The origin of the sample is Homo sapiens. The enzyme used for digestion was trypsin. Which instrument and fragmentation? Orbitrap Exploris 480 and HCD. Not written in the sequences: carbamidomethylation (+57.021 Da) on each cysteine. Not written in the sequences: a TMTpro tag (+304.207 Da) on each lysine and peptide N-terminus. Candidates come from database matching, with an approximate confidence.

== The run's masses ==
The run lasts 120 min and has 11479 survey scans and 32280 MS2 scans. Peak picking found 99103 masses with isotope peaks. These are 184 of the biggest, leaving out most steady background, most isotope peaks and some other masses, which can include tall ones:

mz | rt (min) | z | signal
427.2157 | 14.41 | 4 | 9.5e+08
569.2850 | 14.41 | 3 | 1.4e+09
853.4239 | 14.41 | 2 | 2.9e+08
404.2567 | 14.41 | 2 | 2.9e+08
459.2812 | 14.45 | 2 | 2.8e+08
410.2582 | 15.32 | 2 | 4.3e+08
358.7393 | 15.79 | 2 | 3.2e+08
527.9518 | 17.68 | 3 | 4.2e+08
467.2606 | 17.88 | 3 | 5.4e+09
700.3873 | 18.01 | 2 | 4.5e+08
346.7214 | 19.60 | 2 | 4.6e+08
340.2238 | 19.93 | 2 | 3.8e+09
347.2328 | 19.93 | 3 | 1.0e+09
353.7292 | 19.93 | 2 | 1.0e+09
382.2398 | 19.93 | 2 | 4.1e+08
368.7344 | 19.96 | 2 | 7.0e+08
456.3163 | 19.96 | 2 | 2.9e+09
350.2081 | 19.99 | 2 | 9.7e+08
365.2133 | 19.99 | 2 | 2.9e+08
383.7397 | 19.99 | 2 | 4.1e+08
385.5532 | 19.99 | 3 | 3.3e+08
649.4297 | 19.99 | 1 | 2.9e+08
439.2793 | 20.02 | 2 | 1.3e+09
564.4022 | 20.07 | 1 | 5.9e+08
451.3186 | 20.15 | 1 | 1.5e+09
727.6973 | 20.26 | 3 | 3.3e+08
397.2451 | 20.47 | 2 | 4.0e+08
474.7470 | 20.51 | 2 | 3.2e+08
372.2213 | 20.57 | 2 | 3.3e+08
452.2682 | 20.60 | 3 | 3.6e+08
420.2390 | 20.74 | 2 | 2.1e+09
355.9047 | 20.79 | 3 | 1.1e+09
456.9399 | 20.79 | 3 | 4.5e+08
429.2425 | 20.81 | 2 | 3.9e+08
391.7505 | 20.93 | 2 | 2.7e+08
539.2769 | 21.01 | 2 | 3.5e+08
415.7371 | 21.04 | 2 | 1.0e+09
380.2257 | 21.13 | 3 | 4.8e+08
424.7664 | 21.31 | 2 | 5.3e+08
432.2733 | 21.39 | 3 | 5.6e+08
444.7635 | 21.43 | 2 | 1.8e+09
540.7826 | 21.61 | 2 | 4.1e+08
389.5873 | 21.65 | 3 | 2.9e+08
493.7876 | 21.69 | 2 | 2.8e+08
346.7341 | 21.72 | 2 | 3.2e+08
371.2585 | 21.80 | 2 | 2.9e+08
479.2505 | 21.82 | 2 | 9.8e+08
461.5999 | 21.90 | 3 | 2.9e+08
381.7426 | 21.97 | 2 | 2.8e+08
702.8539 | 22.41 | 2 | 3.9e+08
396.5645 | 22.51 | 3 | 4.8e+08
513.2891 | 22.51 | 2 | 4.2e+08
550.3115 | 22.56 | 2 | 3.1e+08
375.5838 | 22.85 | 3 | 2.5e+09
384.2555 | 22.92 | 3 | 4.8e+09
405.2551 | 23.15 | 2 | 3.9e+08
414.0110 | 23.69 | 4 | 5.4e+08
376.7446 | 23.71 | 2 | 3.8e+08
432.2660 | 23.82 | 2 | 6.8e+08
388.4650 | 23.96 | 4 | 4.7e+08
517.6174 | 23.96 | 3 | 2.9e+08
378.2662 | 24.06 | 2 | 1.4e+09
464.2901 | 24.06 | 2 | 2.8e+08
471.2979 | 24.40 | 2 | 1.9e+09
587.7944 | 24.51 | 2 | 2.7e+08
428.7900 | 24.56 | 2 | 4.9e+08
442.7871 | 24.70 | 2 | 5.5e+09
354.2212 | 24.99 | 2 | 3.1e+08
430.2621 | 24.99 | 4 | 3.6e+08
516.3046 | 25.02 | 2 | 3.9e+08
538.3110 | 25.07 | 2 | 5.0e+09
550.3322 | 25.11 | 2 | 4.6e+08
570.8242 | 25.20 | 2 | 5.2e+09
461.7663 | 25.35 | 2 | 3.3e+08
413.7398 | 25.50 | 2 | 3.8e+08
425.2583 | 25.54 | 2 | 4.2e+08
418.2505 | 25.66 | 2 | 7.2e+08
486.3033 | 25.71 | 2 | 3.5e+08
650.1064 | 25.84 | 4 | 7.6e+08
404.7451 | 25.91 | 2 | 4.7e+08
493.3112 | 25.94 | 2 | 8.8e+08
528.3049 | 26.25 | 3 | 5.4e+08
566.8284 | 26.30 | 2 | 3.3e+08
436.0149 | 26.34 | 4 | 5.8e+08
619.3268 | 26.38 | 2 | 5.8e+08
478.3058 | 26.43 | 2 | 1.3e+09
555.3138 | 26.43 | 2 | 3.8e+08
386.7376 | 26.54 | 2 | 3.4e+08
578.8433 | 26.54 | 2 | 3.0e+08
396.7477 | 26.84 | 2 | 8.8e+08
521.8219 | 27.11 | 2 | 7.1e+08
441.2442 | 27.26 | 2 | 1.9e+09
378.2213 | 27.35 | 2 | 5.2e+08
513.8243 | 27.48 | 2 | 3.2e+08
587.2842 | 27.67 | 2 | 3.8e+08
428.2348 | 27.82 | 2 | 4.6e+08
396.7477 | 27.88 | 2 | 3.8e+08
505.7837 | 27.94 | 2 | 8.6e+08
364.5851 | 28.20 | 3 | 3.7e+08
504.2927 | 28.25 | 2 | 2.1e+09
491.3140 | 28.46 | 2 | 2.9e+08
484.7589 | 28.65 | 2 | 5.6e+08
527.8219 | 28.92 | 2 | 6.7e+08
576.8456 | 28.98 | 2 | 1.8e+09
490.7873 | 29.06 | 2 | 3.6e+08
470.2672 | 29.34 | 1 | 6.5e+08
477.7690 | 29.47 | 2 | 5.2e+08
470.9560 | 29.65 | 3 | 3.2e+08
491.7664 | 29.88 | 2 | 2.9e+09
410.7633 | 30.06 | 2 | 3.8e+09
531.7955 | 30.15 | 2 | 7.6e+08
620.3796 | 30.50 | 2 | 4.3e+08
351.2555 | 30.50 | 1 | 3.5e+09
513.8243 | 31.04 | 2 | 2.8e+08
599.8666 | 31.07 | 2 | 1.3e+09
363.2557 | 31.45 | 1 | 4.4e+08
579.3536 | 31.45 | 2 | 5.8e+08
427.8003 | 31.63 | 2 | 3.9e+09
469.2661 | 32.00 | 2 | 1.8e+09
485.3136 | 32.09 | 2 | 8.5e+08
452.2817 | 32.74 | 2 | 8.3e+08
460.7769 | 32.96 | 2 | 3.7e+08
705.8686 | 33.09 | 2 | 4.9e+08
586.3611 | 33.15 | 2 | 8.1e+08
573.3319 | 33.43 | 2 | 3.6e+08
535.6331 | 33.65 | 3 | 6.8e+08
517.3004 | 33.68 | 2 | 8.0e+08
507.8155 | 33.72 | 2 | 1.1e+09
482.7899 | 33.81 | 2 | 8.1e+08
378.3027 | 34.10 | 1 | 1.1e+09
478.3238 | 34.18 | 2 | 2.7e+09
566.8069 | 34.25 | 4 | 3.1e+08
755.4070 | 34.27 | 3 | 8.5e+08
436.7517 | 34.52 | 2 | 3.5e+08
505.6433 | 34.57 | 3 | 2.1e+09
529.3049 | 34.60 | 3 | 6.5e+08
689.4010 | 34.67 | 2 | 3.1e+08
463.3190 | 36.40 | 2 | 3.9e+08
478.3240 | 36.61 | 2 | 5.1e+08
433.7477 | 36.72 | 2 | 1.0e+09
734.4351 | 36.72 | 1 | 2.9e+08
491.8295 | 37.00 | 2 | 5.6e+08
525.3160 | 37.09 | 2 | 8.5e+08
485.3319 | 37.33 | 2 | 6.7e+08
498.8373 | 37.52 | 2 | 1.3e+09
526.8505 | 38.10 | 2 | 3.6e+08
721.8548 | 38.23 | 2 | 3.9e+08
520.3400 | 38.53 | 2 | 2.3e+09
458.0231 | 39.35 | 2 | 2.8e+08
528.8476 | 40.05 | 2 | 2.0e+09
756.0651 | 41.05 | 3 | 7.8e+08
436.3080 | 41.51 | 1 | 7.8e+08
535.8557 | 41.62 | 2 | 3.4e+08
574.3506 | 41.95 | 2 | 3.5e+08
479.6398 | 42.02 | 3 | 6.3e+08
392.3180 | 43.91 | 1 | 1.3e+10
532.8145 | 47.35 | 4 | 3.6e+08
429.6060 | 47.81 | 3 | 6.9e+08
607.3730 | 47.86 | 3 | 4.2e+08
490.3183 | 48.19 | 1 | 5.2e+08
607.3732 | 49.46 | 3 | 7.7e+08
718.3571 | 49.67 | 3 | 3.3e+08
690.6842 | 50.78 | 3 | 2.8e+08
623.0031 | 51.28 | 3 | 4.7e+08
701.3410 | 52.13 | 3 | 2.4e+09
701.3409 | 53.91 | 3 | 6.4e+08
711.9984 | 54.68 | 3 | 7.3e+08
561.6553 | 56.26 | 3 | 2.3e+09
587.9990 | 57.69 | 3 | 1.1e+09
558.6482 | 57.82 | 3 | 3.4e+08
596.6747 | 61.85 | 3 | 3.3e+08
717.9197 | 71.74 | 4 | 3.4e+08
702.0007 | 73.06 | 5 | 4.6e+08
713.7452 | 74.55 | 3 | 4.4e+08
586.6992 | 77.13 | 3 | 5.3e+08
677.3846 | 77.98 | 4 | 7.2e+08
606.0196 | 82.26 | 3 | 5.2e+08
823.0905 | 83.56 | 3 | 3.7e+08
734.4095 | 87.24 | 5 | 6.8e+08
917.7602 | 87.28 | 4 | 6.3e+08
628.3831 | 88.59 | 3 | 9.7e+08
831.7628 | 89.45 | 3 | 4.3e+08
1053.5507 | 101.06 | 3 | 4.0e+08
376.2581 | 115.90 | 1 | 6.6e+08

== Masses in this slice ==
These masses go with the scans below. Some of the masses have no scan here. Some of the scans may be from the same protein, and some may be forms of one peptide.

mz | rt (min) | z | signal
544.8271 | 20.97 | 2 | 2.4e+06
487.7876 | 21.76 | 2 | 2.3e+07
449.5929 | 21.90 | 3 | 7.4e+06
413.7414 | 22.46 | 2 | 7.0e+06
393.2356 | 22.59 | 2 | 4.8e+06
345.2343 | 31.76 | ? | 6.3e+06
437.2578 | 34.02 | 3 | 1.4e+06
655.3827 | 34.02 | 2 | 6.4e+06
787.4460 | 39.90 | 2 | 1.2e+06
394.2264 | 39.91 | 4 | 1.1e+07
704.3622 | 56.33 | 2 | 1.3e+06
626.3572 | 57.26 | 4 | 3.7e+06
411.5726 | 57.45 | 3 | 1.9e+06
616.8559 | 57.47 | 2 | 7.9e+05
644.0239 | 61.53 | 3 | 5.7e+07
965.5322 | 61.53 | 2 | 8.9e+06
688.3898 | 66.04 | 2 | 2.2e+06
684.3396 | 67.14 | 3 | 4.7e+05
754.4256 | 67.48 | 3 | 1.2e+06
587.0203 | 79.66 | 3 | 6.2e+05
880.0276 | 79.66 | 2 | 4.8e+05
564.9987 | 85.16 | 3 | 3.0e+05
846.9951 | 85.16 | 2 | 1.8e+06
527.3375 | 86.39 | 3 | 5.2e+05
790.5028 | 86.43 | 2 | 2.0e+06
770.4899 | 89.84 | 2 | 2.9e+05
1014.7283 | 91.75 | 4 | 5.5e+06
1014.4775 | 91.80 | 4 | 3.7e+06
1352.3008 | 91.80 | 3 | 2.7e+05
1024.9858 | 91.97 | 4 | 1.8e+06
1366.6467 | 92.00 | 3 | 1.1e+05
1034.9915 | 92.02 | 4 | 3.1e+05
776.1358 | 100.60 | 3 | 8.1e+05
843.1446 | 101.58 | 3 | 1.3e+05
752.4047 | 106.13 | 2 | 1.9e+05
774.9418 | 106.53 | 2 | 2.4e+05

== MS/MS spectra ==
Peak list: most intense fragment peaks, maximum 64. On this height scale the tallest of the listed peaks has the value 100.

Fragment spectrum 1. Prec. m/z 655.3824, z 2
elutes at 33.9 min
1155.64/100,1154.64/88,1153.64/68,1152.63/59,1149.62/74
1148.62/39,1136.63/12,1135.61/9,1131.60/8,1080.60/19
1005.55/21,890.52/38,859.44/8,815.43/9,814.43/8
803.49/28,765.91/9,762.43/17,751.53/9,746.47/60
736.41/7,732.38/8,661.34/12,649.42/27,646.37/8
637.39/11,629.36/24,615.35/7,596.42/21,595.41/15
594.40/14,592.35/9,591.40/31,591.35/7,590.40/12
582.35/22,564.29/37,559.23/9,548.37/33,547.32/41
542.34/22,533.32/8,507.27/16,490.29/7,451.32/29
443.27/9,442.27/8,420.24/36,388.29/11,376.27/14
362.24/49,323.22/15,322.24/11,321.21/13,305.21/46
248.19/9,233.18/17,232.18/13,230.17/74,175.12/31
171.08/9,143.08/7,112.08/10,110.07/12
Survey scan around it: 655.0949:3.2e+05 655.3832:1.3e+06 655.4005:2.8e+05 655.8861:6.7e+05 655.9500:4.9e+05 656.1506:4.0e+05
Sequences that fit:
1) DSGPPTK (0.98)
Protein: Nuclear ubiquitous casein and cyclin-dependent kinase substrate 1 (NUCKS1, Q9H1E3)
Assigned peaks: 451.32 -> y1 | 649.42 -> y3 | 746.47 -> y4 | 803.49 -> y5 | 890.52 -> y6 | 420.24 -> b1 | 507.27 -> b2 | 564.29 -> b3 | 859.44 -> b6 | 646.37 -> parent-18(2+) | 305.21 -> intact tag

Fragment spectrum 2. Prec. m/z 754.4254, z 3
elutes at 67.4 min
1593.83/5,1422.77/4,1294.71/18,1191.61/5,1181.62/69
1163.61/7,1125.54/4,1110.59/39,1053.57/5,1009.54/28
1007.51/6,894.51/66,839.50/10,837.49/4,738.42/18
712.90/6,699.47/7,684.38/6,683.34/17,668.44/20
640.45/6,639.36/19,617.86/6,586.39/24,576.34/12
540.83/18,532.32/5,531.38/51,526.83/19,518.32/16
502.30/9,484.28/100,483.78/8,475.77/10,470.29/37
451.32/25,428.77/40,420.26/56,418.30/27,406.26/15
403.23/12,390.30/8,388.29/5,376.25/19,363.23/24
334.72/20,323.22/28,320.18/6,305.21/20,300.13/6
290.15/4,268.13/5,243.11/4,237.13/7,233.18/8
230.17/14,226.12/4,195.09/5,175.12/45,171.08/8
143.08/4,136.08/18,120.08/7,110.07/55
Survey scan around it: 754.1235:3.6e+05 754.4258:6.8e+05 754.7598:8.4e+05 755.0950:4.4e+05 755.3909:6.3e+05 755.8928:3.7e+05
Sequences that fit:
1) IIHGNQIATN[+0.9840]GVVHVIDR (0.99)
Protein: Periostin (POSTN, Q15063)
Assigned peaks: 175.12 -> y1 | 290.15 -> y2 | 403.23 -> y3 | 502.30 -> y4 | 639.36 -> y5 | 320.18 -> y5(2+) | 738.42 -> y6 | 837.49 -> y7 | 894.51 -> y8 | 1009.54 -> y9 | 1110.59 -> y10 | 1181.62 -> y11 | 1294.71 -> y12 | 1422.77 -> y13 | 1593.83 -> y15 | 418.30 -> b1 | 531.38 -> b2 | 668.44 -> b3 | 334.72 -> b3(2+) | 363.23 -> b4(2+) | 839.50 -> b5 | 420.26 -> b5(2+) | 484.28 -> b6(2+) | 540.83 -> b7(2+) | 576.34 -> b8(2+) | 684.38 -> b10(2+) | 712.90 -> b11(2+) | 1163.61 -> y11-18 | 475.77 -> b6-17(2+) | 532.32 -> b7-17(2+) | 617.86 -> b9-18(2+) | 390.30 -> a1 | 640.45 -> a3 | 195.09 -> int(HG) | 237.13 -> int(VH) | 243.11 -> int(NQ) | 300.13 -> int(GNQ) | 110.07 -> Imm-H | 305.21 -> intact tag

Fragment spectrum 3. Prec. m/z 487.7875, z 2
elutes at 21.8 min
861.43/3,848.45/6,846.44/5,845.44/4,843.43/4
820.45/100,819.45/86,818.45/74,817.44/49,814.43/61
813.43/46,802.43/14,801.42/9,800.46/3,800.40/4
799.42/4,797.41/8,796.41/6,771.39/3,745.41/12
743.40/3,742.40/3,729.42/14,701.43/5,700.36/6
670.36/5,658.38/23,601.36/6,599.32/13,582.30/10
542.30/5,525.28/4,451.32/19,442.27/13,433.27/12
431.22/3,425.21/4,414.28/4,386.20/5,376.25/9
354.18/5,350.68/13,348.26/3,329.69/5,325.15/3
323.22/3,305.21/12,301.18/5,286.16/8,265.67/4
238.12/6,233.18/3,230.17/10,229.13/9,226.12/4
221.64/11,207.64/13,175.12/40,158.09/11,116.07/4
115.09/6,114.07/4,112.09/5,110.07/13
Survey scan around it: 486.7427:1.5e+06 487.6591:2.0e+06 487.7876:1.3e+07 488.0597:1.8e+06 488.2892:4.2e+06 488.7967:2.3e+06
Sequences that fit:
1) AGPAGAAR (0.98)
Protein: LEM domain-containing protein 2 (LEMD2, Q8NC56)
Assigned peaks: 175.12 -> y1 | 542.30 -> y6 | 599.32 -> y7 | 376.25 -> b1 | 433.27 -> b2 | 601.36 -> b4 | 658.38 -> b5 | 729.42 -> b6 | 800.46 -> b7 | 158.09 -> y1-17 | 229.13 -> y2-17 | 525.28 -> y6-17 | 582.30 -> y7-17 | 348.26 -> a1 | 701.43 -> a6 | 112.09 -> Imm-R-17 | 305.21 -> intact tag

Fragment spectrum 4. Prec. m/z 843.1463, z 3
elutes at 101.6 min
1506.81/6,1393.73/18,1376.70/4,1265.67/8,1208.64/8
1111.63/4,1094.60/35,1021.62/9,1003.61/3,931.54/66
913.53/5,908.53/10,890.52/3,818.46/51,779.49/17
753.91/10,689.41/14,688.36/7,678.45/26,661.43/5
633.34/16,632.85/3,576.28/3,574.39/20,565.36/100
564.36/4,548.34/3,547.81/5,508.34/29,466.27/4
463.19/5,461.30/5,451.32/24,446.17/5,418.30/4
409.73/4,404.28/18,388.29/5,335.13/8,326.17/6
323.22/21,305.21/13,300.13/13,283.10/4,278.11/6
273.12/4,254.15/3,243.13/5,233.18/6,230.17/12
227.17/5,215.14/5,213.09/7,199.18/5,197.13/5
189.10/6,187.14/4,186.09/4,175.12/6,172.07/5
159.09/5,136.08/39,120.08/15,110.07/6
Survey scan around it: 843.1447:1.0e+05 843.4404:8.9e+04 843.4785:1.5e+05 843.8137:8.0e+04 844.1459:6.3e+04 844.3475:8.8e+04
Sequences that fit:
1) VGLN[+0.9840]ELYNGQILETIGGK (0.99)
Protein: Periostin (POSTN, Q15063)
Assigned peaks: 451.32 -> y1 | 508.34 -> y2 | 565.36 -> y3 | 678.45 -> y4 | 779.49 -> y5 | 908.53 -> y6 | 1021.62 -> y7 | 404.28 -> b1 | 461.30 -> b2 | 574.39 -> b3 | 689.41 -> b4 | 818.46 -> b5 | 931.54 -> b6 | 1094.60 -> b7 | 1208.64 -> b8 | 1265.67 -> b9 | 1393.73 -> b10 | 1506.81 -> b11 | 548.34 -> y3-17 | 661.43 -> y4-17 | 890.52 -> y6-18 | 1003.61 -> y7-18 | 913.53 -> b6-18 | 1376.70 -> b10-17 | 172.07 -> int(NG) | 186.09 -> int(GQ) | 187.14 -> int(TI-28) | 197.13 -> int(TI-18) | 199.18 -> int(IL-28) | 215.14 -> int(TI) | 227.17 -> int(IL) | 243.13 -> int(EL) | 278.11 -> int(YN) | 300.13 -> int(NGQ) | 335.13 -> int(YNG) | 463.19 -> int(YNGQ) | 136.08 -> Imm-Y | 305.21 -> intact tag

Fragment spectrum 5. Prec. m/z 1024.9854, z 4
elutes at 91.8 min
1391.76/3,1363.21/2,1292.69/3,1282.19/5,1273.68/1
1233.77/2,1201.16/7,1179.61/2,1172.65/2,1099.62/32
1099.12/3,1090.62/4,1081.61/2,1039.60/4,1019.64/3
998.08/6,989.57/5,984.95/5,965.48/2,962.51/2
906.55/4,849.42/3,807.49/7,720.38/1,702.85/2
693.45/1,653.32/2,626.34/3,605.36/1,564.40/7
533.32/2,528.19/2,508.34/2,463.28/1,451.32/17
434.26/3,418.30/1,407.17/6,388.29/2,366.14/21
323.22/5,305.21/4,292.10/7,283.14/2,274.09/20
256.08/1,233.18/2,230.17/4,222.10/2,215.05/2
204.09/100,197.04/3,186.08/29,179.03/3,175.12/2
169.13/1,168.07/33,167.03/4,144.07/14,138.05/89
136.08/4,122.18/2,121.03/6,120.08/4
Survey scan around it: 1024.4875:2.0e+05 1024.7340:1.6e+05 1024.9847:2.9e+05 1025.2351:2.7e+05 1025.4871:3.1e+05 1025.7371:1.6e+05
Sequences that fit:
1) EVN[+2100.7615]DTLLVNELK via the M+1 peak (0.90)
Protein: Periostin (POSTN, Q15063)
Assigned peaks: 451.32 -> y1 | 564.40 -> y2 | 693.45 -> y3 | 807.49 -> y4 | 906.55 -> y5 | 1019.64 -> y6 | 1233.77 -> y8 | 434.26 -> b1 | 533.32 -> b2 | 138.05 -> HexNAc fragment oxonium | 144.07 -> HexNAc fragment oxonium | 168.07 -> HexNAc-2H2O oxonium | 186.08 -> HexNAc-H2O oxonium | 204.09 -> HexNAc oxonium | 274.09 -> NeuAc-H2O oxonium | 292.10 -> NeuAc oxonium | 366.14 -> HexHexNAc oxonium | 528.19 -> Hex2HexNAc oxonium | 998.08 -> Y0(2+) | 1099.62 -> Y1(2+) | 1172.65 -> Y1+Fuc(2+) | 1201.16 -> Y2(2+) | 1282.19 -> Y3(2+) | 1363.21 -> Y4(2+) | 305.21 -> intact tag

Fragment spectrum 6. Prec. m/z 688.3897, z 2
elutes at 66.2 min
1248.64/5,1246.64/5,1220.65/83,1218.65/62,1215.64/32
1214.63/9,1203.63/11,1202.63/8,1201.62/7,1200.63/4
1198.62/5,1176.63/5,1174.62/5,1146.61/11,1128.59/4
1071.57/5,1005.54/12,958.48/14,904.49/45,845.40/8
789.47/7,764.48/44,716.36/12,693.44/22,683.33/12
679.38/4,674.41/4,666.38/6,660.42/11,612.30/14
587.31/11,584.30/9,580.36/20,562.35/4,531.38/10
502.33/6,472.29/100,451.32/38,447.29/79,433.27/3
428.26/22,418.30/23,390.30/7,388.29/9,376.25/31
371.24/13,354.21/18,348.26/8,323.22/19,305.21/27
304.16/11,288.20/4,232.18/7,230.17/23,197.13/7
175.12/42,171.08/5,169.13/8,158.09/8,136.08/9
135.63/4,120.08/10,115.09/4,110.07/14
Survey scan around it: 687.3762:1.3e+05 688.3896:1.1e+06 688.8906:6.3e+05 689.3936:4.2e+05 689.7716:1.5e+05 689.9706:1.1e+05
Sequences that fit:
1) LLQ[+0.9840]EDTPVR (0.99)
Protein: a variant or close relative of Periostin (POSTN, Q15063)
Assigned peaks: 175.12 -> y1 | 371.24 -> y3 | 472.29 -> y4 | 587.31 -> y5 | 716.36 -> y6 | 845.40 -> y7 | 958.48 -> y8 | 418.30 -> b1 | 531.38 -> b2 | 660.42 -> b3 | 789.47 -> b4 | 904.49 -> b5 | 1005.54 -> b6 | 158.09 -> y1-17 | 354.21 -> y3-17 | 390.30 -> a1 | 679.38 -> parent-18(2+) | 305.21 -> intact tag

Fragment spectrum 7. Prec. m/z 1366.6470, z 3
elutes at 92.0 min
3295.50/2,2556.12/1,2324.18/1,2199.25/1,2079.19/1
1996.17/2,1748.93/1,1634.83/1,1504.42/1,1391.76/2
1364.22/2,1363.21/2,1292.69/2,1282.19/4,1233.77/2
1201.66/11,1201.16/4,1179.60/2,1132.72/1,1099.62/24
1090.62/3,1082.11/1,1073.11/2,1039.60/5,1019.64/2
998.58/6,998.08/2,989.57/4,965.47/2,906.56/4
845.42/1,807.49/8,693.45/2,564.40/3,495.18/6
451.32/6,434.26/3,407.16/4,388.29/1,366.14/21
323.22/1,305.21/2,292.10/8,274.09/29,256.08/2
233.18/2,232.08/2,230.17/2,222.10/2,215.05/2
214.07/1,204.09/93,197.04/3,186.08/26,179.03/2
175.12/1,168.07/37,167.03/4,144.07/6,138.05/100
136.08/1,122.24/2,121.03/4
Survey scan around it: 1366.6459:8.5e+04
Sequences that fit:
1) EVNDTLLVNELK plus an N-glycan near 2102 Da; its composition is open, taking the precursor as the M+1 isotope peak (0.90)
Protein: Periostin (POSTN, Q15063)
Assigned peaks: 451.32 -> y1 | 564.40 -> y2 | 693.45 -> y3 | 807.49 -> y4 | 906.56 -> y5 | 1019.64 -> y6 | 1132.72 -> y7 | 1233.77 -> y8 | 434.26 -> b1 | 845.42 -> b5-18 | 138.05 -> HexNAc fragment oxonium | 144.07 -> HexNAc fragment oxonium | 168.07 -> HexNAc-2H2O oxonium | 186.08 -> HexNAc-H2O oxonium | 204.09 -> HexNAc oxonium | 366.14 -> HexHexNAc oxonium | 998.08 -> Y0(2+) | 1099.62 -> Y1(2+) | 1201.16 -> Y2(2+) | 1282.19 -> Y3(2+) | 1363.21 -> Y4(2+) | 305.21 -> intact tag | 998.58 -> Y0(2+) iso1 | 1201.66 -> Y2(2+) iso1

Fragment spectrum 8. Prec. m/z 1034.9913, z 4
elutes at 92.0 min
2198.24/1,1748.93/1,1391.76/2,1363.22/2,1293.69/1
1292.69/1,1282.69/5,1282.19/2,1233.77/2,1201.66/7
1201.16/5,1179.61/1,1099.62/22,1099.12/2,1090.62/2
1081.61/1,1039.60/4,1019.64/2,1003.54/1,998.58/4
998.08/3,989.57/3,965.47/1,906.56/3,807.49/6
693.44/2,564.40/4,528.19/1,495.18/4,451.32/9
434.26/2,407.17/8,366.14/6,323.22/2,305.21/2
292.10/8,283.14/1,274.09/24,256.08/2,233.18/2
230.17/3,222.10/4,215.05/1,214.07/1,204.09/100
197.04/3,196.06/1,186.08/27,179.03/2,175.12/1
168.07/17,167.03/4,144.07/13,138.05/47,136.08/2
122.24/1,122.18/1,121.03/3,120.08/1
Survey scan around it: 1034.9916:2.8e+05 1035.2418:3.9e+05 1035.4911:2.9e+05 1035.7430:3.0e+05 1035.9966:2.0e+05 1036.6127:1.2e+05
Sequences that fit:
1) EVNDTLLVNELK carrying about 2142 Da of N-glycan of unsettled composition (0.90)
Protein: Periostin (POSTN, Q15063)
Assigned peaks: 451.32 -> y1 | 564.40 -> y2 | 693.44 -> y3 | 807.49 -> y4 | 906.56 -> y5 | 1019.64 -> y6 | 1233.77 -> y8 | 434.26 -> b1 | 138.05 -> HexNAc fragment oxonium | 144.07 -> HexNAc fragment oxonium | 168.07 -> HexNAc-2H2O oxonium | 186.08 -> HexNAc-H2O oxonium | 204.09 -> HexNAc oxonium | 274.09 -> NeuAc-H2O oxonium | 292.10 -> NeuAc oxonium | 366.14 -> HexHexNAc oxonium | 528.19 -> Hex2HexNAc oxonium | 998.08 -> Y0(2+) | 1099.62 -> Y1(2+) | 1201.16 -> Y2(2+) | 1282.19 -> Y3(2+) | 1363.22 -> Y4(2+) | 2198.24 -> Y1 | 305.21 -> intact tag | 998.58 -> Y0(2+) iso1 | 1201.66 -> Y2(2+) iso1 | 1282.69 -> Y3(2+) iso1

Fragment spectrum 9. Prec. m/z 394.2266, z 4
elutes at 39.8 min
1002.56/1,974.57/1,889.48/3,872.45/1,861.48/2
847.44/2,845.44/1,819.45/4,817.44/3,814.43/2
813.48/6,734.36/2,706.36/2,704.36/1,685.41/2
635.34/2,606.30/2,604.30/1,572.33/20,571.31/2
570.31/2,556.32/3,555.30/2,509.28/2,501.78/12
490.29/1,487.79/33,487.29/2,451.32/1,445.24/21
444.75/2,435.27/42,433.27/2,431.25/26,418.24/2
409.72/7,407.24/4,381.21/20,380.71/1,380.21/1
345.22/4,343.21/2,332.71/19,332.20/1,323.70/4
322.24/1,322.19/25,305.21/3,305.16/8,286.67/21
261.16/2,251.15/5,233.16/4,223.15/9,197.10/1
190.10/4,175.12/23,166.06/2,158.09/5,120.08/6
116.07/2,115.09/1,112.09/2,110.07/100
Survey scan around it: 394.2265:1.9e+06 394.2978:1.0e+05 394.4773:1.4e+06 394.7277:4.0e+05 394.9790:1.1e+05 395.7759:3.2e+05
Sequences that fit:
1) QGRN[+0.9840]GAIHIFR (0.99)
Protein: Periostin (POSTN, Q15063)
Assigned peaks: 175.12 -> y1 | 322.19 -> y2 | 435.27 -> y3 | 572.33 -> y4 | 286.67 -> y4(2+) | 685.41 -> y5 | 343.21 -> y5(2+) | 813.48 -> y7 | 407.24 -> y7(2+) | 571.31 -> y10(2+) | 433.27 -> b1 | 490.29 -> b2 | 323.70 -> b3(2+) | 381.21 -> b4(2+) | 409.72 -> b5(2+) | 889.48 -> b6 | 445.24 -> b6(2+) | 1002.56 -> b7 | 501.78 -> b7(2+) | 570.31 -> b8(2+) | 418.24 -> b9(3+) | 158.09 -> y1-17 | 305.16 -> y2-17 | 555.30 -> y4-17 | 872.45 -> b6-17 | 861.48 -> a6 | 974.57 -> a7 | 223.15 -> int(IH-28) | 233.16 -> int(IF-28) | 251.15 -> int(IH) | 261.16 -> int(IF) | 110.07 -> Imm-H | 112.09 -> Imm-R-17 | 120.08 -> Imm-F | 305.21 -> intact tag

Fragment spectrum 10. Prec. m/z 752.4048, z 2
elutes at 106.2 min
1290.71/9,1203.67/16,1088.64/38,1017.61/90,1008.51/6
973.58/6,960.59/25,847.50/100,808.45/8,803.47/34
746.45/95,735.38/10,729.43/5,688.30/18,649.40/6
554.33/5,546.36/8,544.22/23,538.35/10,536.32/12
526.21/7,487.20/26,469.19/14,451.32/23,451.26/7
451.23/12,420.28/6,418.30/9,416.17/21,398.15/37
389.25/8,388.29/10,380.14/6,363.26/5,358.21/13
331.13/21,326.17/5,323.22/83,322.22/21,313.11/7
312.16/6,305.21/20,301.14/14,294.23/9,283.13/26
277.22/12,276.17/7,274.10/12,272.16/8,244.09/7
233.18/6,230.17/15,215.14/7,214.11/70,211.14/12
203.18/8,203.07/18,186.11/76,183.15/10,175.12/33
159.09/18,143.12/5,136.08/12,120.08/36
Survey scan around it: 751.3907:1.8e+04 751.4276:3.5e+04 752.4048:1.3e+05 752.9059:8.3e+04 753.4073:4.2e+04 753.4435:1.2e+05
Sequences that fit: unknown

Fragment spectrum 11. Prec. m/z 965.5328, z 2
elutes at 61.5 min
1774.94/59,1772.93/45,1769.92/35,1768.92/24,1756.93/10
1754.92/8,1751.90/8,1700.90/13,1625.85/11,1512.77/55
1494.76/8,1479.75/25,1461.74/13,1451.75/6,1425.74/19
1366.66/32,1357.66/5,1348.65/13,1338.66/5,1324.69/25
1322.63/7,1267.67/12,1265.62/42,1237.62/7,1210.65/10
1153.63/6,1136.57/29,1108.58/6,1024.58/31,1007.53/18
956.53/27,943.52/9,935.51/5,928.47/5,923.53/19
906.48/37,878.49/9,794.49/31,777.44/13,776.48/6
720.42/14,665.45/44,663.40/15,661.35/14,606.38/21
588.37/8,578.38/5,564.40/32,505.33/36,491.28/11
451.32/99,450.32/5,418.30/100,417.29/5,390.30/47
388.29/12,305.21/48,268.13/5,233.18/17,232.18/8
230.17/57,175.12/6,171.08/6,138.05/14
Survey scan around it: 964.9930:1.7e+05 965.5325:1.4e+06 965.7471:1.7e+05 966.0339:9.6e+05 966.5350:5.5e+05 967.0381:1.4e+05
Sequences that fit:
1) ISTGGGETEETLK (0.99)
Protein: Periostin (POSTN, Q15063)
Assigned peaks: 451.32 -> y1 | 564.40 -> y2 | 665.45 -> y3 | 794.49 -> y4 | 923.53 -> y5 | 1024.58 -> y6 | 1153.63 -> y7 | 1210.65 -> y8 | 1267.67 -> y9 | 1324.69 -> y10 | 1425.74 -> y11 | 1512.77 -> y12 | 418.30 -> b1 | 505.33 -> b2 | 606.38 -> b3 | 663.40 -> b4 | 720.42 -> b5 | 777.44 -> b6 | 906.48 -> b7 | 1007.53 -> b8 | 1136.57 -> b9 | 1265.62 -> b10 | 1366.66 -> b11 | 1479.75 -> b12 | 776.48 -> y4-18 | 1494.76 -> y12-18 | 588.37 -> b3-18 | 1348.65 -> b11-18 | 1461.74 -> b12-18 | 390.30 -> a1 | 578.38 -> a3 | 878.49 -> a7 | 1108.58 -> a9 | 1237.62 -> a10 | 1338.66 -> a11 | 1451.75 -> a12 | 956.53 -> parent-18(2+) | 305.21 -> intact tag

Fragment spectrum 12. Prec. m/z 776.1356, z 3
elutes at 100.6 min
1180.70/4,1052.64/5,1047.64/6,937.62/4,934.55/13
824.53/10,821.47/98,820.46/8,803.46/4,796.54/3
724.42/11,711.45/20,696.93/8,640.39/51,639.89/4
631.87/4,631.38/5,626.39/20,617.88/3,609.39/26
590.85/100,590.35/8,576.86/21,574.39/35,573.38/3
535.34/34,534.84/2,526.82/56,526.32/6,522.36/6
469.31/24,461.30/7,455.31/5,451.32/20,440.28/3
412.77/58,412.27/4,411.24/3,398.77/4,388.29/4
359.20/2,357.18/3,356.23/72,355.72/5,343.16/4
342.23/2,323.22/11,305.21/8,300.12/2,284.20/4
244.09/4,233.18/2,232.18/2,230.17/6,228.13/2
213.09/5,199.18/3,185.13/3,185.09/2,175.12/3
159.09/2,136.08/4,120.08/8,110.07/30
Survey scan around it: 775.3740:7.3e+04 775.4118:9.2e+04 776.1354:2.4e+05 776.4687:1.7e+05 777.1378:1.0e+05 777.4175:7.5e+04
Sequences that fit:
1) GVIHLIDQVLIPDSAK (0.99)
Protein: Periostin (POSTN, Q15063)
Assigned peaks: 451.32 -> y1 | 522.36 -> y2 | 609.39 -> y3 | 724.42 -> y4 | 821.47 -> y5 | 411.24 -> y5(2+) | 934.55 -> y6 | 1047.64 -> y7 | 461.30 -> b2 | 574.39 -> b3 | 711.45 -> b4 | 356.23 -> b4(2+) | 824.53 -> b5 | 412.77 -> b5(2+) | 937.62 -> b6 | 469.31 -> b6(2+) | 1052.64 -> b7 | 526.82 -> b7(2+) | 1180.70 -> b8 | 590.85 -> b8(2+) | 640.39 -> b9(2+) | 696.93 -> b10(2+) | 803.46 -> y5-18 | 631.38 -> b9-18(2+) | 631.87 -> b9-17(2+) | 796.54 -> a5 | 185.09 -> int(PD-28) | 213.09 -> int(PD) | 228.13 -> int(QV) | 244.09 -> int(DQ) | 300.12 -> int(PDS) | 343.16 -> int(DQV) | 357.18 -> int(IDQ) | 110.07 -> Imm-H | 305.21 -> intact tag

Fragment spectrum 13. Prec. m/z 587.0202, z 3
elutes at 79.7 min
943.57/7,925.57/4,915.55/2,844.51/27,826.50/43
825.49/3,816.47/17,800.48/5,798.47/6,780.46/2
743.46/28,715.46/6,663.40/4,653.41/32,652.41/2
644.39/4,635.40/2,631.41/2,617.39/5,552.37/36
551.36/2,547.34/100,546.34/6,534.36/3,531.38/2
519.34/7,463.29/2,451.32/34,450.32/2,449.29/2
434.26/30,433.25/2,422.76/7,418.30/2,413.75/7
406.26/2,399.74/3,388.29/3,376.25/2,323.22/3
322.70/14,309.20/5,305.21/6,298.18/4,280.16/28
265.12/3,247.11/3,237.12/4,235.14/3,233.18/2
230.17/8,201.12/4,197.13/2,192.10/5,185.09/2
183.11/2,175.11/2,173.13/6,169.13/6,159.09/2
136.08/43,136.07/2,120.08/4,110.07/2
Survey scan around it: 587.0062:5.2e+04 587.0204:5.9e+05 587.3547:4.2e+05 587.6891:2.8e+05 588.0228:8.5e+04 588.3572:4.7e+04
Sequences that fit:
1) EIPVTVYTTK (0.99)
Protein: Periostin (POSTN, Q15063)
Assigned peaks: 451.32 -> y1 | 552.37 -> y2 | 653.41 -> y3 | 816.47 -> y4 | 915.55 -> y5 | 663.40 -> y9(2+) | 434.26 -> b1 | 547.34 -> b2 | 644.39 -> b3 | 743.46 -> b4 | 844.51 -> b5 | 943.57 -> b6 | 534.36 -> y2-18 | 635.40 -> y3-18 | 798.47 -> y4-18 | 399.74 -> y4-18(2+) | 826.50 -> b5-18 | 925.57 -> b6-18 | 406.26 -> a1 | 519.34 -> a2 | 715.46 -> a4 | 169.13 -> int(PV-28) | 173.13 -> int(VT-28) | 183.11 -> int(VT-18) | 197.13 -> int(PV) | 201.12 -> int(VT) | 237.12 -> int(YT-28) | 247.11 -> int(YT-18) | 265.12 -> int(YT) | 280.16 -> int(PVT-18) | 298.18 -> int(PVT) | 136.08 -> Imm-Y | 305.21 -> intact tag

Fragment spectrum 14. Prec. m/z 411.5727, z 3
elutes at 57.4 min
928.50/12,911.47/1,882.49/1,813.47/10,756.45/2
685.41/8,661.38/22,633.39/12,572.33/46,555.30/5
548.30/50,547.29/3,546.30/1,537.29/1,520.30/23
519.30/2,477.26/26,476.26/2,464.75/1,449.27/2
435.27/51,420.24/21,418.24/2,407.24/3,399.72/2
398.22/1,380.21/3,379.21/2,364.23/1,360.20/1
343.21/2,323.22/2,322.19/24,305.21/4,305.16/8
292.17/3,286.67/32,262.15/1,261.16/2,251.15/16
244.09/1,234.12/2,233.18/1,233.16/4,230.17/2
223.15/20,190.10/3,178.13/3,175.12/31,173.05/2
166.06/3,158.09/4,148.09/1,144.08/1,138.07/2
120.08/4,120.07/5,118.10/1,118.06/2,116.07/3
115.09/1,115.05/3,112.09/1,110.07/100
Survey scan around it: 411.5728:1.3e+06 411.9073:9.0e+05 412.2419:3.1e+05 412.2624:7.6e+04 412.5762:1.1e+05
Relative to scan 9, the neutral mass is about 341.18 Da lighter. The peaks in common include scan 9's y2, y3, y4, y4(2+), y5, y5(2+), y7 and y7(2+). Shifted by that mass, divided by the ion's charge: scan 9's b6 to 548.30 (b3 here), b7 to 661.38 (b4 here), b8(2+) to 399.72 (b5(2+) here).
Sequences that fit:
1) N[+0.9840]GAIHIFR (0.99)
Protein: Periostin (POSTN, Q15063)
Assigned peaks: 175.12 -> y1 | 322.19 -> y2 | 435.27 -> y3 | 572.33 -> y4 | 286.67 -> y4(2+) | 685.41 -> y5 | 343.21 -> y5(2+) | 756.45 -> y6 | 813.47 -> y7 | 407.24 -> y7(2+) | 420.24 -> b1 | 477.26 -> b2 | 548.30 -> b3 | 661.38 -> b4 | 399.72 -> b5(2+) | 158.09 -> y1-17 | 305.16 -> y2-17 | 418.24 -> y3-17 | 555.30 -> y4-17 | 449.27 -> a2 | 520.30 -> a3 | 633.39 -> a4 | 223.15 -> int(IH-28) | 233.16 -> int(IF-28) | 251.15 -> int(IH) | 261.16 -> int(IF) | 364.23 -> int(IHI) | 379.21 -> int(GAIH) | 398.22 -> int(HIF) | 110.07 -> Imm-H | 112.09 -> Imm-R-17 | 120.08 -> Imm-F | 305.21 -> intact tag

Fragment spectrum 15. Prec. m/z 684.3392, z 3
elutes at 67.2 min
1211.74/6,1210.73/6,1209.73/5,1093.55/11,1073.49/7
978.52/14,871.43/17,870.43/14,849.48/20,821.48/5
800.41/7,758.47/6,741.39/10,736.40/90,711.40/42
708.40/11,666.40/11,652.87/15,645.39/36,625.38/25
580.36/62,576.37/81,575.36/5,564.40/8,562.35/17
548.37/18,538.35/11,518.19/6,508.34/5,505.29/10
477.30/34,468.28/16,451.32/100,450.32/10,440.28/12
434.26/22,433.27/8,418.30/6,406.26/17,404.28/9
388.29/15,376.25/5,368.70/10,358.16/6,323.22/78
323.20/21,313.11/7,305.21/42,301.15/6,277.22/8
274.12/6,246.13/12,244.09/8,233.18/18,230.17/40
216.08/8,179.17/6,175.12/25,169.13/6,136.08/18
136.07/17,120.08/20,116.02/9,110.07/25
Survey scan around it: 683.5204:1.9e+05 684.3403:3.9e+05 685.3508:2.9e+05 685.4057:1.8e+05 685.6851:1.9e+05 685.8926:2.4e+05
Sequences that fit:
1) TAVCIEN[+0.9840]SCMEK (0.99)
Protein: Periostin (POSTN, Q15063)
Assigned peaks: 451.32 -> y1 | 580.36 -> y2 | 711.40 -> y3 | 871.43 -> y4 | 1073.49 -> y6 | 406.26 -> b1 | 477.30 -> b2 | 576.37 -> b3 | 736.40 -> b4 | 849.48 -> b5 | 978.52 -> b6 | 1093.55 -> b7 | 562.35 -> y2-18 | 548.37 -> a3 | 708.40 -> a4 | 821.48 -> a5 | 246.13 -> int(CI-28) | 274.12 -> int(CI) | 358.16 -> int(IEN[+0.9840]) | 518.19 -> int(CIEN[+0.9840]) | 305.21 -> intact tag

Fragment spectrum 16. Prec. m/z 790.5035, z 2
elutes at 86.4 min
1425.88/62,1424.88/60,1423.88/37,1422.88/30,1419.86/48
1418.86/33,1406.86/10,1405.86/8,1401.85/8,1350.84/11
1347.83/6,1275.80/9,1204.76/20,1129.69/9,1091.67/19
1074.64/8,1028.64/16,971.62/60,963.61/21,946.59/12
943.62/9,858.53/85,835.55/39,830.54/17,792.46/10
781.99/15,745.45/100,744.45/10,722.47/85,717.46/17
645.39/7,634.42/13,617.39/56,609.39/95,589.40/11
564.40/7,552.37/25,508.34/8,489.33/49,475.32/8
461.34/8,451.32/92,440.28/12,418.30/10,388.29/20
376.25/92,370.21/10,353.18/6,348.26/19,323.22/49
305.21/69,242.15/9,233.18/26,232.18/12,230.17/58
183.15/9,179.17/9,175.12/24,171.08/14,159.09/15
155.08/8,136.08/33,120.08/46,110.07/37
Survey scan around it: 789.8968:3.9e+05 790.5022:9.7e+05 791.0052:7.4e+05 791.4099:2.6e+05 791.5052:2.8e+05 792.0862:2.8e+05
Sequences that fit:
1) ALQQILGTK (0.99)
Protein: Periostin (POSTN, Q15063)
Assigned peaks: 451.32 -> y1 | 552.37 -> y2 | 609.39 -> y3 | 722.47 -> y4 | 835.55 -> y5 | 963.61 -> y6 | 1091.67 -> y7 | 1204.76 -> y8 | 376.25 -> b1 | 489.33 -> b2 | 617.39 -> b3 | 745.45 -> b4 | 858.53 -> b5 | 971.62 -> b6 | 1028.64 -> b7 | 1129.69 -> b8 | 946.59 -> y6-17 | 1074.64 -> y7-17 | 348.26 -> a1 | 461.34 -> a2 | 589.40 -> a3 | 717.46 -> a4 | 830.54 -> a5 | 943.62 -> a6 | 781.99 -> parent-17(2+) | 242.15 -> int(LQ) | 370.21 -> int(LQQ) | 305.21 -> intact tag

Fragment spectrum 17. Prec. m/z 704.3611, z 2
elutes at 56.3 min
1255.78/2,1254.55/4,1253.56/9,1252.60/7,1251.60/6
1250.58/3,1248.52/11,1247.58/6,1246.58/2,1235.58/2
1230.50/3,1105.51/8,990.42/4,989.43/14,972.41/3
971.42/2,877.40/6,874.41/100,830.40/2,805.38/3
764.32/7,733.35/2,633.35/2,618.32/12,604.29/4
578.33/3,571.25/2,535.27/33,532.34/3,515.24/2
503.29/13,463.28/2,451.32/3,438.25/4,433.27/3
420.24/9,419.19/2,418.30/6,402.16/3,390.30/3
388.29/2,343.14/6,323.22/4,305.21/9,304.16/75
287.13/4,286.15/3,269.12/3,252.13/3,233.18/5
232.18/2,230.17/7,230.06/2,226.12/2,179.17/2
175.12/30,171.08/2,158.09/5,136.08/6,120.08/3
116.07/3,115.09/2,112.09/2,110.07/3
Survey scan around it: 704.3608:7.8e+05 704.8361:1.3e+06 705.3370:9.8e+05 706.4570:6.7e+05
Sequences that fit:
1) ICPN[+0.9840]DTGGLR (0.99)
Protein: Semaphorin-3C (SEMA3C, Q99985)
Assigned peaks: 175.12 -> y1 | 503.29 -> y5 | 618.32 -> y6 | 733.35 -> y7 | 830.40 -> y8 | 990.42 -> y9 | 418.30 -> b1 | 578.33 -> b2 | 158.09 -> y1-17 | 390.30 -> a1 | 112.09 -> Imm-R-17 | 305.21 -> intact tag

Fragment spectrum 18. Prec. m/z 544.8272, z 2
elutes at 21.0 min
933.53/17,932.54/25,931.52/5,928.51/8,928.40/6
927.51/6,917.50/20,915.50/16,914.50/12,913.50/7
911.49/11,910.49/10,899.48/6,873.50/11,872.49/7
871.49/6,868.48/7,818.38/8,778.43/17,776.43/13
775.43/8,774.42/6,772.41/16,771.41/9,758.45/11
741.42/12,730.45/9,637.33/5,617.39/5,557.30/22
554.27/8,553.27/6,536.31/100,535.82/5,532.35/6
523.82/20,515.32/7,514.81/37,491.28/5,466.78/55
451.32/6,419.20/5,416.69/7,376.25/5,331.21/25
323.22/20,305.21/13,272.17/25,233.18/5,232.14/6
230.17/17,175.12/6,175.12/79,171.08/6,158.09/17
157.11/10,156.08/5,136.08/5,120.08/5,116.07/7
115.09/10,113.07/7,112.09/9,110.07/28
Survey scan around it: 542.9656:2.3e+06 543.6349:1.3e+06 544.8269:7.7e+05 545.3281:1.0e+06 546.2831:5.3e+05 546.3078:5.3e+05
Sequences that fit:
1) ARPEVGR (0.50)
Protein: LEM domain-containing protein 2 (LEMD2, Q8NC56), if the peptide is right
Assigned peaks: 175.12 -> y1 | 232.14 -> y2 | 331.21 -> y3 | 557.30 -> y5 | 376.25 -> b1 | 532.35 -> b2 | 758.45 -> b4 | 157.11 -> y1-18 | 158.09 -> y1-17 | 515.32 -> b2-17 | 741.42 -> b4-17 | 730.45 -> a4 | 535.82 -> parent-18(2+) | 536.31 -> parent-17(2+) | 112.09 -> Imm-R-17 | 305.21 -> intact tag

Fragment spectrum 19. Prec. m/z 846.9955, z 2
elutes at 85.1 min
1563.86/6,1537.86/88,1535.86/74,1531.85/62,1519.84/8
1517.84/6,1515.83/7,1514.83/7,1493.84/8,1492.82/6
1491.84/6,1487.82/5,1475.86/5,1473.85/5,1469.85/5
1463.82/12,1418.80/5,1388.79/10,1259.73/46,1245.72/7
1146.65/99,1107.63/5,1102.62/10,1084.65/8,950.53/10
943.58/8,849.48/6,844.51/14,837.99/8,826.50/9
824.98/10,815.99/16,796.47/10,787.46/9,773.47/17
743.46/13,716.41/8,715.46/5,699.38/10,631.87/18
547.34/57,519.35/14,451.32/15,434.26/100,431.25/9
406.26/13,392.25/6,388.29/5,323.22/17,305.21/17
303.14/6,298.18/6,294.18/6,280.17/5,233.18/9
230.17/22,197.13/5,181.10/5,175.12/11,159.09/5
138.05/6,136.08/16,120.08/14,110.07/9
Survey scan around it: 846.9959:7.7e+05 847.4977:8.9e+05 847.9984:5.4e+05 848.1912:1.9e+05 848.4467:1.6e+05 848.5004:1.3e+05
Sequences that fit:
1) EIPVTVYRPTLT (0.99)
Protein: a variant or close relative of Periostin (POSTN, Q15063)
Assigned peaks: 431.25 -> y4 | 849.48 -> y7 | 950.53 -> y8 | 1146.65 -> y10 | 1259.73 -> y11 | 434.26 -> b1 | 547.34 -> b2 | 743.46 -> b4 | 844.51 -> b5 | 943.58 -> b6 | 631.87 -> b8(2+) | 787.46 -> b11(2+) | 826.50 -> b5-18 | 1245.72 -> b8-17 | 406.26 -> a1 | 519.35 -> a2 | 715.46 -> a4 | 837.99 -> parent-18(2+) | 197.13 -> int(PV) | 280.17 -> int(PVT-18) | 298.18 -> int(PVT) | 716.41 -> int(PVTVYR) | 136.08 -> Imm-Y | 305.21 -> intact tag

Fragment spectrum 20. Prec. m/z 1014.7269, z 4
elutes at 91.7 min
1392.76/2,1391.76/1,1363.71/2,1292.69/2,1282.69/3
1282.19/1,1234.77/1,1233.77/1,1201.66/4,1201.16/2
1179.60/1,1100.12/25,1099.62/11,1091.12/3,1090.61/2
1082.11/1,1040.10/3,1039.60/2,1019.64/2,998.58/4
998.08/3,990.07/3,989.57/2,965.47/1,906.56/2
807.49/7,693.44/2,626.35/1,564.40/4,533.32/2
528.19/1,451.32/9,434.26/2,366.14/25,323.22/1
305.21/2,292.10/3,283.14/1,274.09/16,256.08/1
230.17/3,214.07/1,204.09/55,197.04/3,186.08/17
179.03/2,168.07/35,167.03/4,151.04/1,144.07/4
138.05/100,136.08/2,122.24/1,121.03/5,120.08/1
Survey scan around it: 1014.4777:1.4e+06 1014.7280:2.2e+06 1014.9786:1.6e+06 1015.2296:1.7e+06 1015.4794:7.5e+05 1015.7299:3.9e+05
Sequences that fit:
1) EVNDTLLVNELK plus an N-glycan near 2061 Da; its composition is open (0.90)
Protein: Periostin (POSTN, Q15063)
Assigned peaks: 451.32 -> y1 | 564.40 -> y2 | 693.44 -> y3 | 807.49 -> y4 | 906.56 -> y5 | 1019.64 -> y6 | 1233.77 -> y8 | 434.26 -> b1 | 533.32 -> b2 | 138.05 -> HexNAc fragment oxonium | 144.07 -> HexNAc fragment oxonium | 168.07 -> HexNAc-2H2O oxonium | 186.08 -> HexNAc-H2O oxonium | 204.09 -> HexNAc oxonium | 366.14 -> HexHexNAc oxonium | 528.19 -> Hex2HexNAc oxonium | 998.08 -> Y0(2+) | 1099.62 -> Y1(2+) | 1201.16 -> Y2(2+) | 1282.19 -> Y3(2+) | 305.21 -> intact tag | 998.58 -> Y0(2+) iso1 | 1100.12 -> Y1(2+) iso1 | 1201.66 -> Y2(2+) iso1 | 1234.77 -> y8 iso1 | 1282.69 -> Y3(2+) iso1

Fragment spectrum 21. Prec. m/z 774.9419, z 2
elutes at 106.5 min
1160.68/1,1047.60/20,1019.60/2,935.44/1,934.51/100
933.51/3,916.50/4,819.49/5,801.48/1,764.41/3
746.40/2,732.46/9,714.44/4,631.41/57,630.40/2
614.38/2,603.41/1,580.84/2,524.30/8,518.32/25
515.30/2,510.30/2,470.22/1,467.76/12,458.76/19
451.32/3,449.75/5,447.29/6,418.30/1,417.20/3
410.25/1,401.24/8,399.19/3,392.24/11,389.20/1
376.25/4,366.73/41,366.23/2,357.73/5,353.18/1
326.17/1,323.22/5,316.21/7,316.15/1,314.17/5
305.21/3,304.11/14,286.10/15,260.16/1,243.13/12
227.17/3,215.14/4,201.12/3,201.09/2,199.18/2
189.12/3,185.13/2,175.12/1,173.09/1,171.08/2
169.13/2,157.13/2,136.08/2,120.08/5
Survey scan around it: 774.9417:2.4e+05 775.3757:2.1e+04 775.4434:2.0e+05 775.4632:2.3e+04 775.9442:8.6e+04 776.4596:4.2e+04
Sequences that fit:
1) AAAITSDILEALG (0.99)
Protein: Periostin (POSTN, Q15063)
Assigned peaks: 189.12 -> y2 | 260.16 -> y3 | 389.20 -> y4 | 376.25 -> b1 | 447.29 -> b2 | 518.32 -> b3 | 631.41 -> b4 | 732.46 -> b5 | 819.49 -> b6 | 934.51 -> b7 | 1047.60 -> b8 | 1160.68 -> b9 | 714.44 -> b5-18 | 801.48 -> b6-18 | 916.50 -> b7-18 | 603.41 -> a4 | 1019.60 -> a8 | 157.13 -> int(AI-28) | 173.09 -> int(EA-28) | 185.13 -> int(AI) | 199.18 -> int(IL-28) | 201.09 -> int(EA) | 215.14 -> int(IT) | 227.17 -> int(IL) | 243.13 -> int(LE) | 286.10 -> int(TSD-18) | 304.11 -> int(TSD) | 314.17 -> int(LEA) | 316.15 -> int(SDI) | 417.20 -> int(ITSD) | 305.21 -> intact tag

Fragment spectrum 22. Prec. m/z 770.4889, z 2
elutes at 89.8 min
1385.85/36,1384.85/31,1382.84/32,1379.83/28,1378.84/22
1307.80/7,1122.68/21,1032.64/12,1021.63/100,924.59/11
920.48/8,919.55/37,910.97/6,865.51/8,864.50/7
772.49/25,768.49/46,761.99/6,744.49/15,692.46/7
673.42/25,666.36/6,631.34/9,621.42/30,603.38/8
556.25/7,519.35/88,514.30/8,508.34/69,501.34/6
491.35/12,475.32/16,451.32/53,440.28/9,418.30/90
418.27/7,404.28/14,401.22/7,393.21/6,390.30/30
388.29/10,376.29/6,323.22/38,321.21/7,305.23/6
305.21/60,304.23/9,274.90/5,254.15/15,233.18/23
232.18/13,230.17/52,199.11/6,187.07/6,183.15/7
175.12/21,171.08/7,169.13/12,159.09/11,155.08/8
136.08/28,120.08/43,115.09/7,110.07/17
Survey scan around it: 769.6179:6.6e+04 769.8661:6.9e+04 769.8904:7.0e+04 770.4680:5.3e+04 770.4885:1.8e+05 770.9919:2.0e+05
Sequences that fit:
1) LTPGVFIGK (0.99)
Protein: Periostin (POSTN, Q15063)
Assigned peaks: 451.32 -> y1 | 508.34 -> y2 | 621.42 -> y3 | 768.49 -> y4 | 924.59 -> y6 | 1021.63 -> y7 | 1122.68 -> y8 | 418.30 -> b1 | 519.35 -> b2 | 673.42 -> b4 | 772.49 -> b5 | 919.55 -> b6 | 1032.64 -> b7 | 501.34 -> b2-18 | 390.30 -> a1 | 491.35 -> a2 | 744.49 -> a5 | 155.08 -> int(PG) | 199.11 -> int(TP) | 254.15 -> int(PGV) | 401.22 -> int(PGVF) | 514.30 -> int(PGVFI) | 120.08 -> Imm-F | 305.21 -> intact tag

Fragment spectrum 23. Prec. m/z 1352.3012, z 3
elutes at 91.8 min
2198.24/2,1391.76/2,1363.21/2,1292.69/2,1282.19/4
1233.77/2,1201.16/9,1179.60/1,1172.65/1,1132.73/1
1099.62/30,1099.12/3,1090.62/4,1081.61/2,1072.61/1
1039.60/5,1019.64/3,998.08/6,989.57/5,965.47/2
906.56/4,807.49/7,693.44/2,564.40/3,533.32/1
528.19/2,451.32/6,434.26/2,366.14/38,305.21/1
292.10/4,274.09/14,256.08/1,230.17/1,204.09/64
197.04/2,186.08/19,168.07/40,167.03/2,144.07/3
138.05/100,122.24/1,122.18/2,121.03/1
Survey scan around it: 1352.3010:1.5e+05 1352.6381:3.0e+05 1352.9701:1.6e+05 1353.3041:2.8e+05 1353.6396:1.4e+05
Sequences that fit:
1) EVN[+2059.7349]DTLLVNELK (0.90)
Protein: Periostin (POSTN, Q15063)
Assigned peaks: 451.32 -> y1 | 564.40 -> y2 | 693.44 -> y3 | 807.49 -> y4 | 906.56 -> y5 | 1019.64 -> y6 | 1132.73 -> y7 | 1233.77 -> y8 | 434.26 -> b1 | 533.32 -> b2 | 138.05 -> HexNAc fragment oxonium | 144.07 -> HexNAc fragment oxonium | 168.07 -> HexNAc-2H2O oxonium | 186.08 -> HexNAc-H2O oxonium | 204.09 -> HexNAc oxonium | 274.09 -> NeuAc-H2O oxonium | 292.10 -> NeuAc oxonium | 366.14 -> HexHexNAc oxonium | 528.19 -> Hex2HexNAc oxonium | 998.08 -> Y0(2+) | 1099.62 -> Y1(2+) | 1172.65 -> Y1+Fuc(2+) | 1201.16 -> Y2(2+) | 1282.19 -> Y3(2+) | 1363.21 -> Y4(2+) | 2198.24 -> Y1 | 305.21 -> intact tag

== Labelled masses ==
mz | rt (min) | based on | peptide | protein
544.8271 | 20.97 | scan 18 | ARPEVGR (uncertain) | LEMD2, if the peptide is right
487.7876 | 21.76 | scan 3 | AGPAGAAR | LEMD2
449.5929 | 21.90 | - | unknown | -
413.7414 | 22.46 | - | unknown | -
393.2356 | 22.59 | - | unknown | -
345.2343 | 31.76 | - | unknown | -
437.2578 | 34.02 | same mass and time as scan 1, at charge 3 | DSGPPTK | NUCKS1
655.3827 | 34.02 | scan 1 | DSGPPTK | NUCKS1
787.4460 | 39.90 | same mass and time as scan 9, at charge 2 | QGRN[+0.9840]GAIHIFR | POSTN
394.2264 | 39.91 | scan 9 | QGRN[+0.9840]GAIHIFR | POSTN
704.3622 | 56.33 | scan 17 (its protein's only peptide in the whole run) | ICPN[+0.9840]DTGGLR | SEMA3C (rests on one peptide)
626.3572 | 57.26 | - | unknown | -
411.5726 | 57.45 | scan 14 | N[+0.9840]GAIHIFR | POSTN
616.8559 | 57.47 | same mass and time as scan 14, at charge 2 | N[+0.9840]GAIHIFR | POSTN
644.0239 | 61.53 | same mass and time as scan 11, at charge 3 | ISTGGGETEETLK | POSTN
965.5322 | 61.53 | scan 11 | ISTGGGETEETLK | POSTN
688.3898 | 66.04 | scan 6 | LLQ[+0.9840]EDTPVR | a variant or close relative of POSTN
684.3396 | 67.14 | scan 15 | TAVCIEN[+0.9840]SCMEK | POSTN
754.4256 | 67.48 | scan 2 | IIHGNQIATN[+0.9840]GVVHVIDR | POSTN
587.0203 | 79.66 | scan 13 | EIPVTVYTTK | POSTN
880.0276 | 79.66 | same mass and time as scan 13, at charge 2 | EIPVTVYTTK | POSTN
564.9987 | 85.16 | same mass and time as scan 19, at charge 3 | EIPVTVYRPTLT | a variant or close relative of POSTN
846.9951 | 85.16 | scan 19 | EIPVTVYRPTLT | a variant or close relative of POSTN
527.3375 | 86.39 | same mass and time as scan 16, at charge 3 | ALQQILGTK | POSTN
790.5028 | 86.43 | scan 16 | ALQQILGTK | POSTN
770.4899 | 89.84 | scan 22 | LTPGVFIGK | POSTN
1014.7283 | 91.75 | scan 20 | EVNDTLLVNELK with an N-glycan of about 2061 Da, composition not settled | POSTN
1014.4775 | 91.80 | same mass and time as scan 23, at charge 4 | EVN[+2059.7349]DTLLVNELK | POSTN
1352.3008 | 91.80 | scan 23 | EVN[+2059.7349]DTLLVNELK | POSTN
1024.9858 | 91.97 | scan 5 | EVN[+2100.7615]DTLLVNELK via the M+1 peak | POSTN
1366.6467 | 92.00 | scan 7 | EVNDTLLVNELK with an N-glycan of about 2102 Da, composition not settled, taking the precursor as the M+1 isotope peak | POSTN
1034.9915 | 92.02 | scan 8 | EVNDTLLVNELK carrying about 2142 Da of N-glycan of unsettled composition | POSTN
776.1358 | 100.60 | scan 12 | GVIHLIDQVLIPDSAK | POSTN
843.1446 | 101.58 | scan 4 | VGLN[+0.9840]ELYNGQILETIGGK | POSTN
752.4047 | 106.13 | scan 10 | unknown | -
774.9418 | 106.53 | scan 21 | AAAITSDILEALG | POSTN

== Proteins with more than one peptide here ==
- Scans 2, 4, 5, 6, 7, 8, 9, 11, 12, 13, 14, 15, 16, 19, 20, 21, 22 and 23: 14 peptides of Periostin (POSTN, Q15063) or of its close relatives.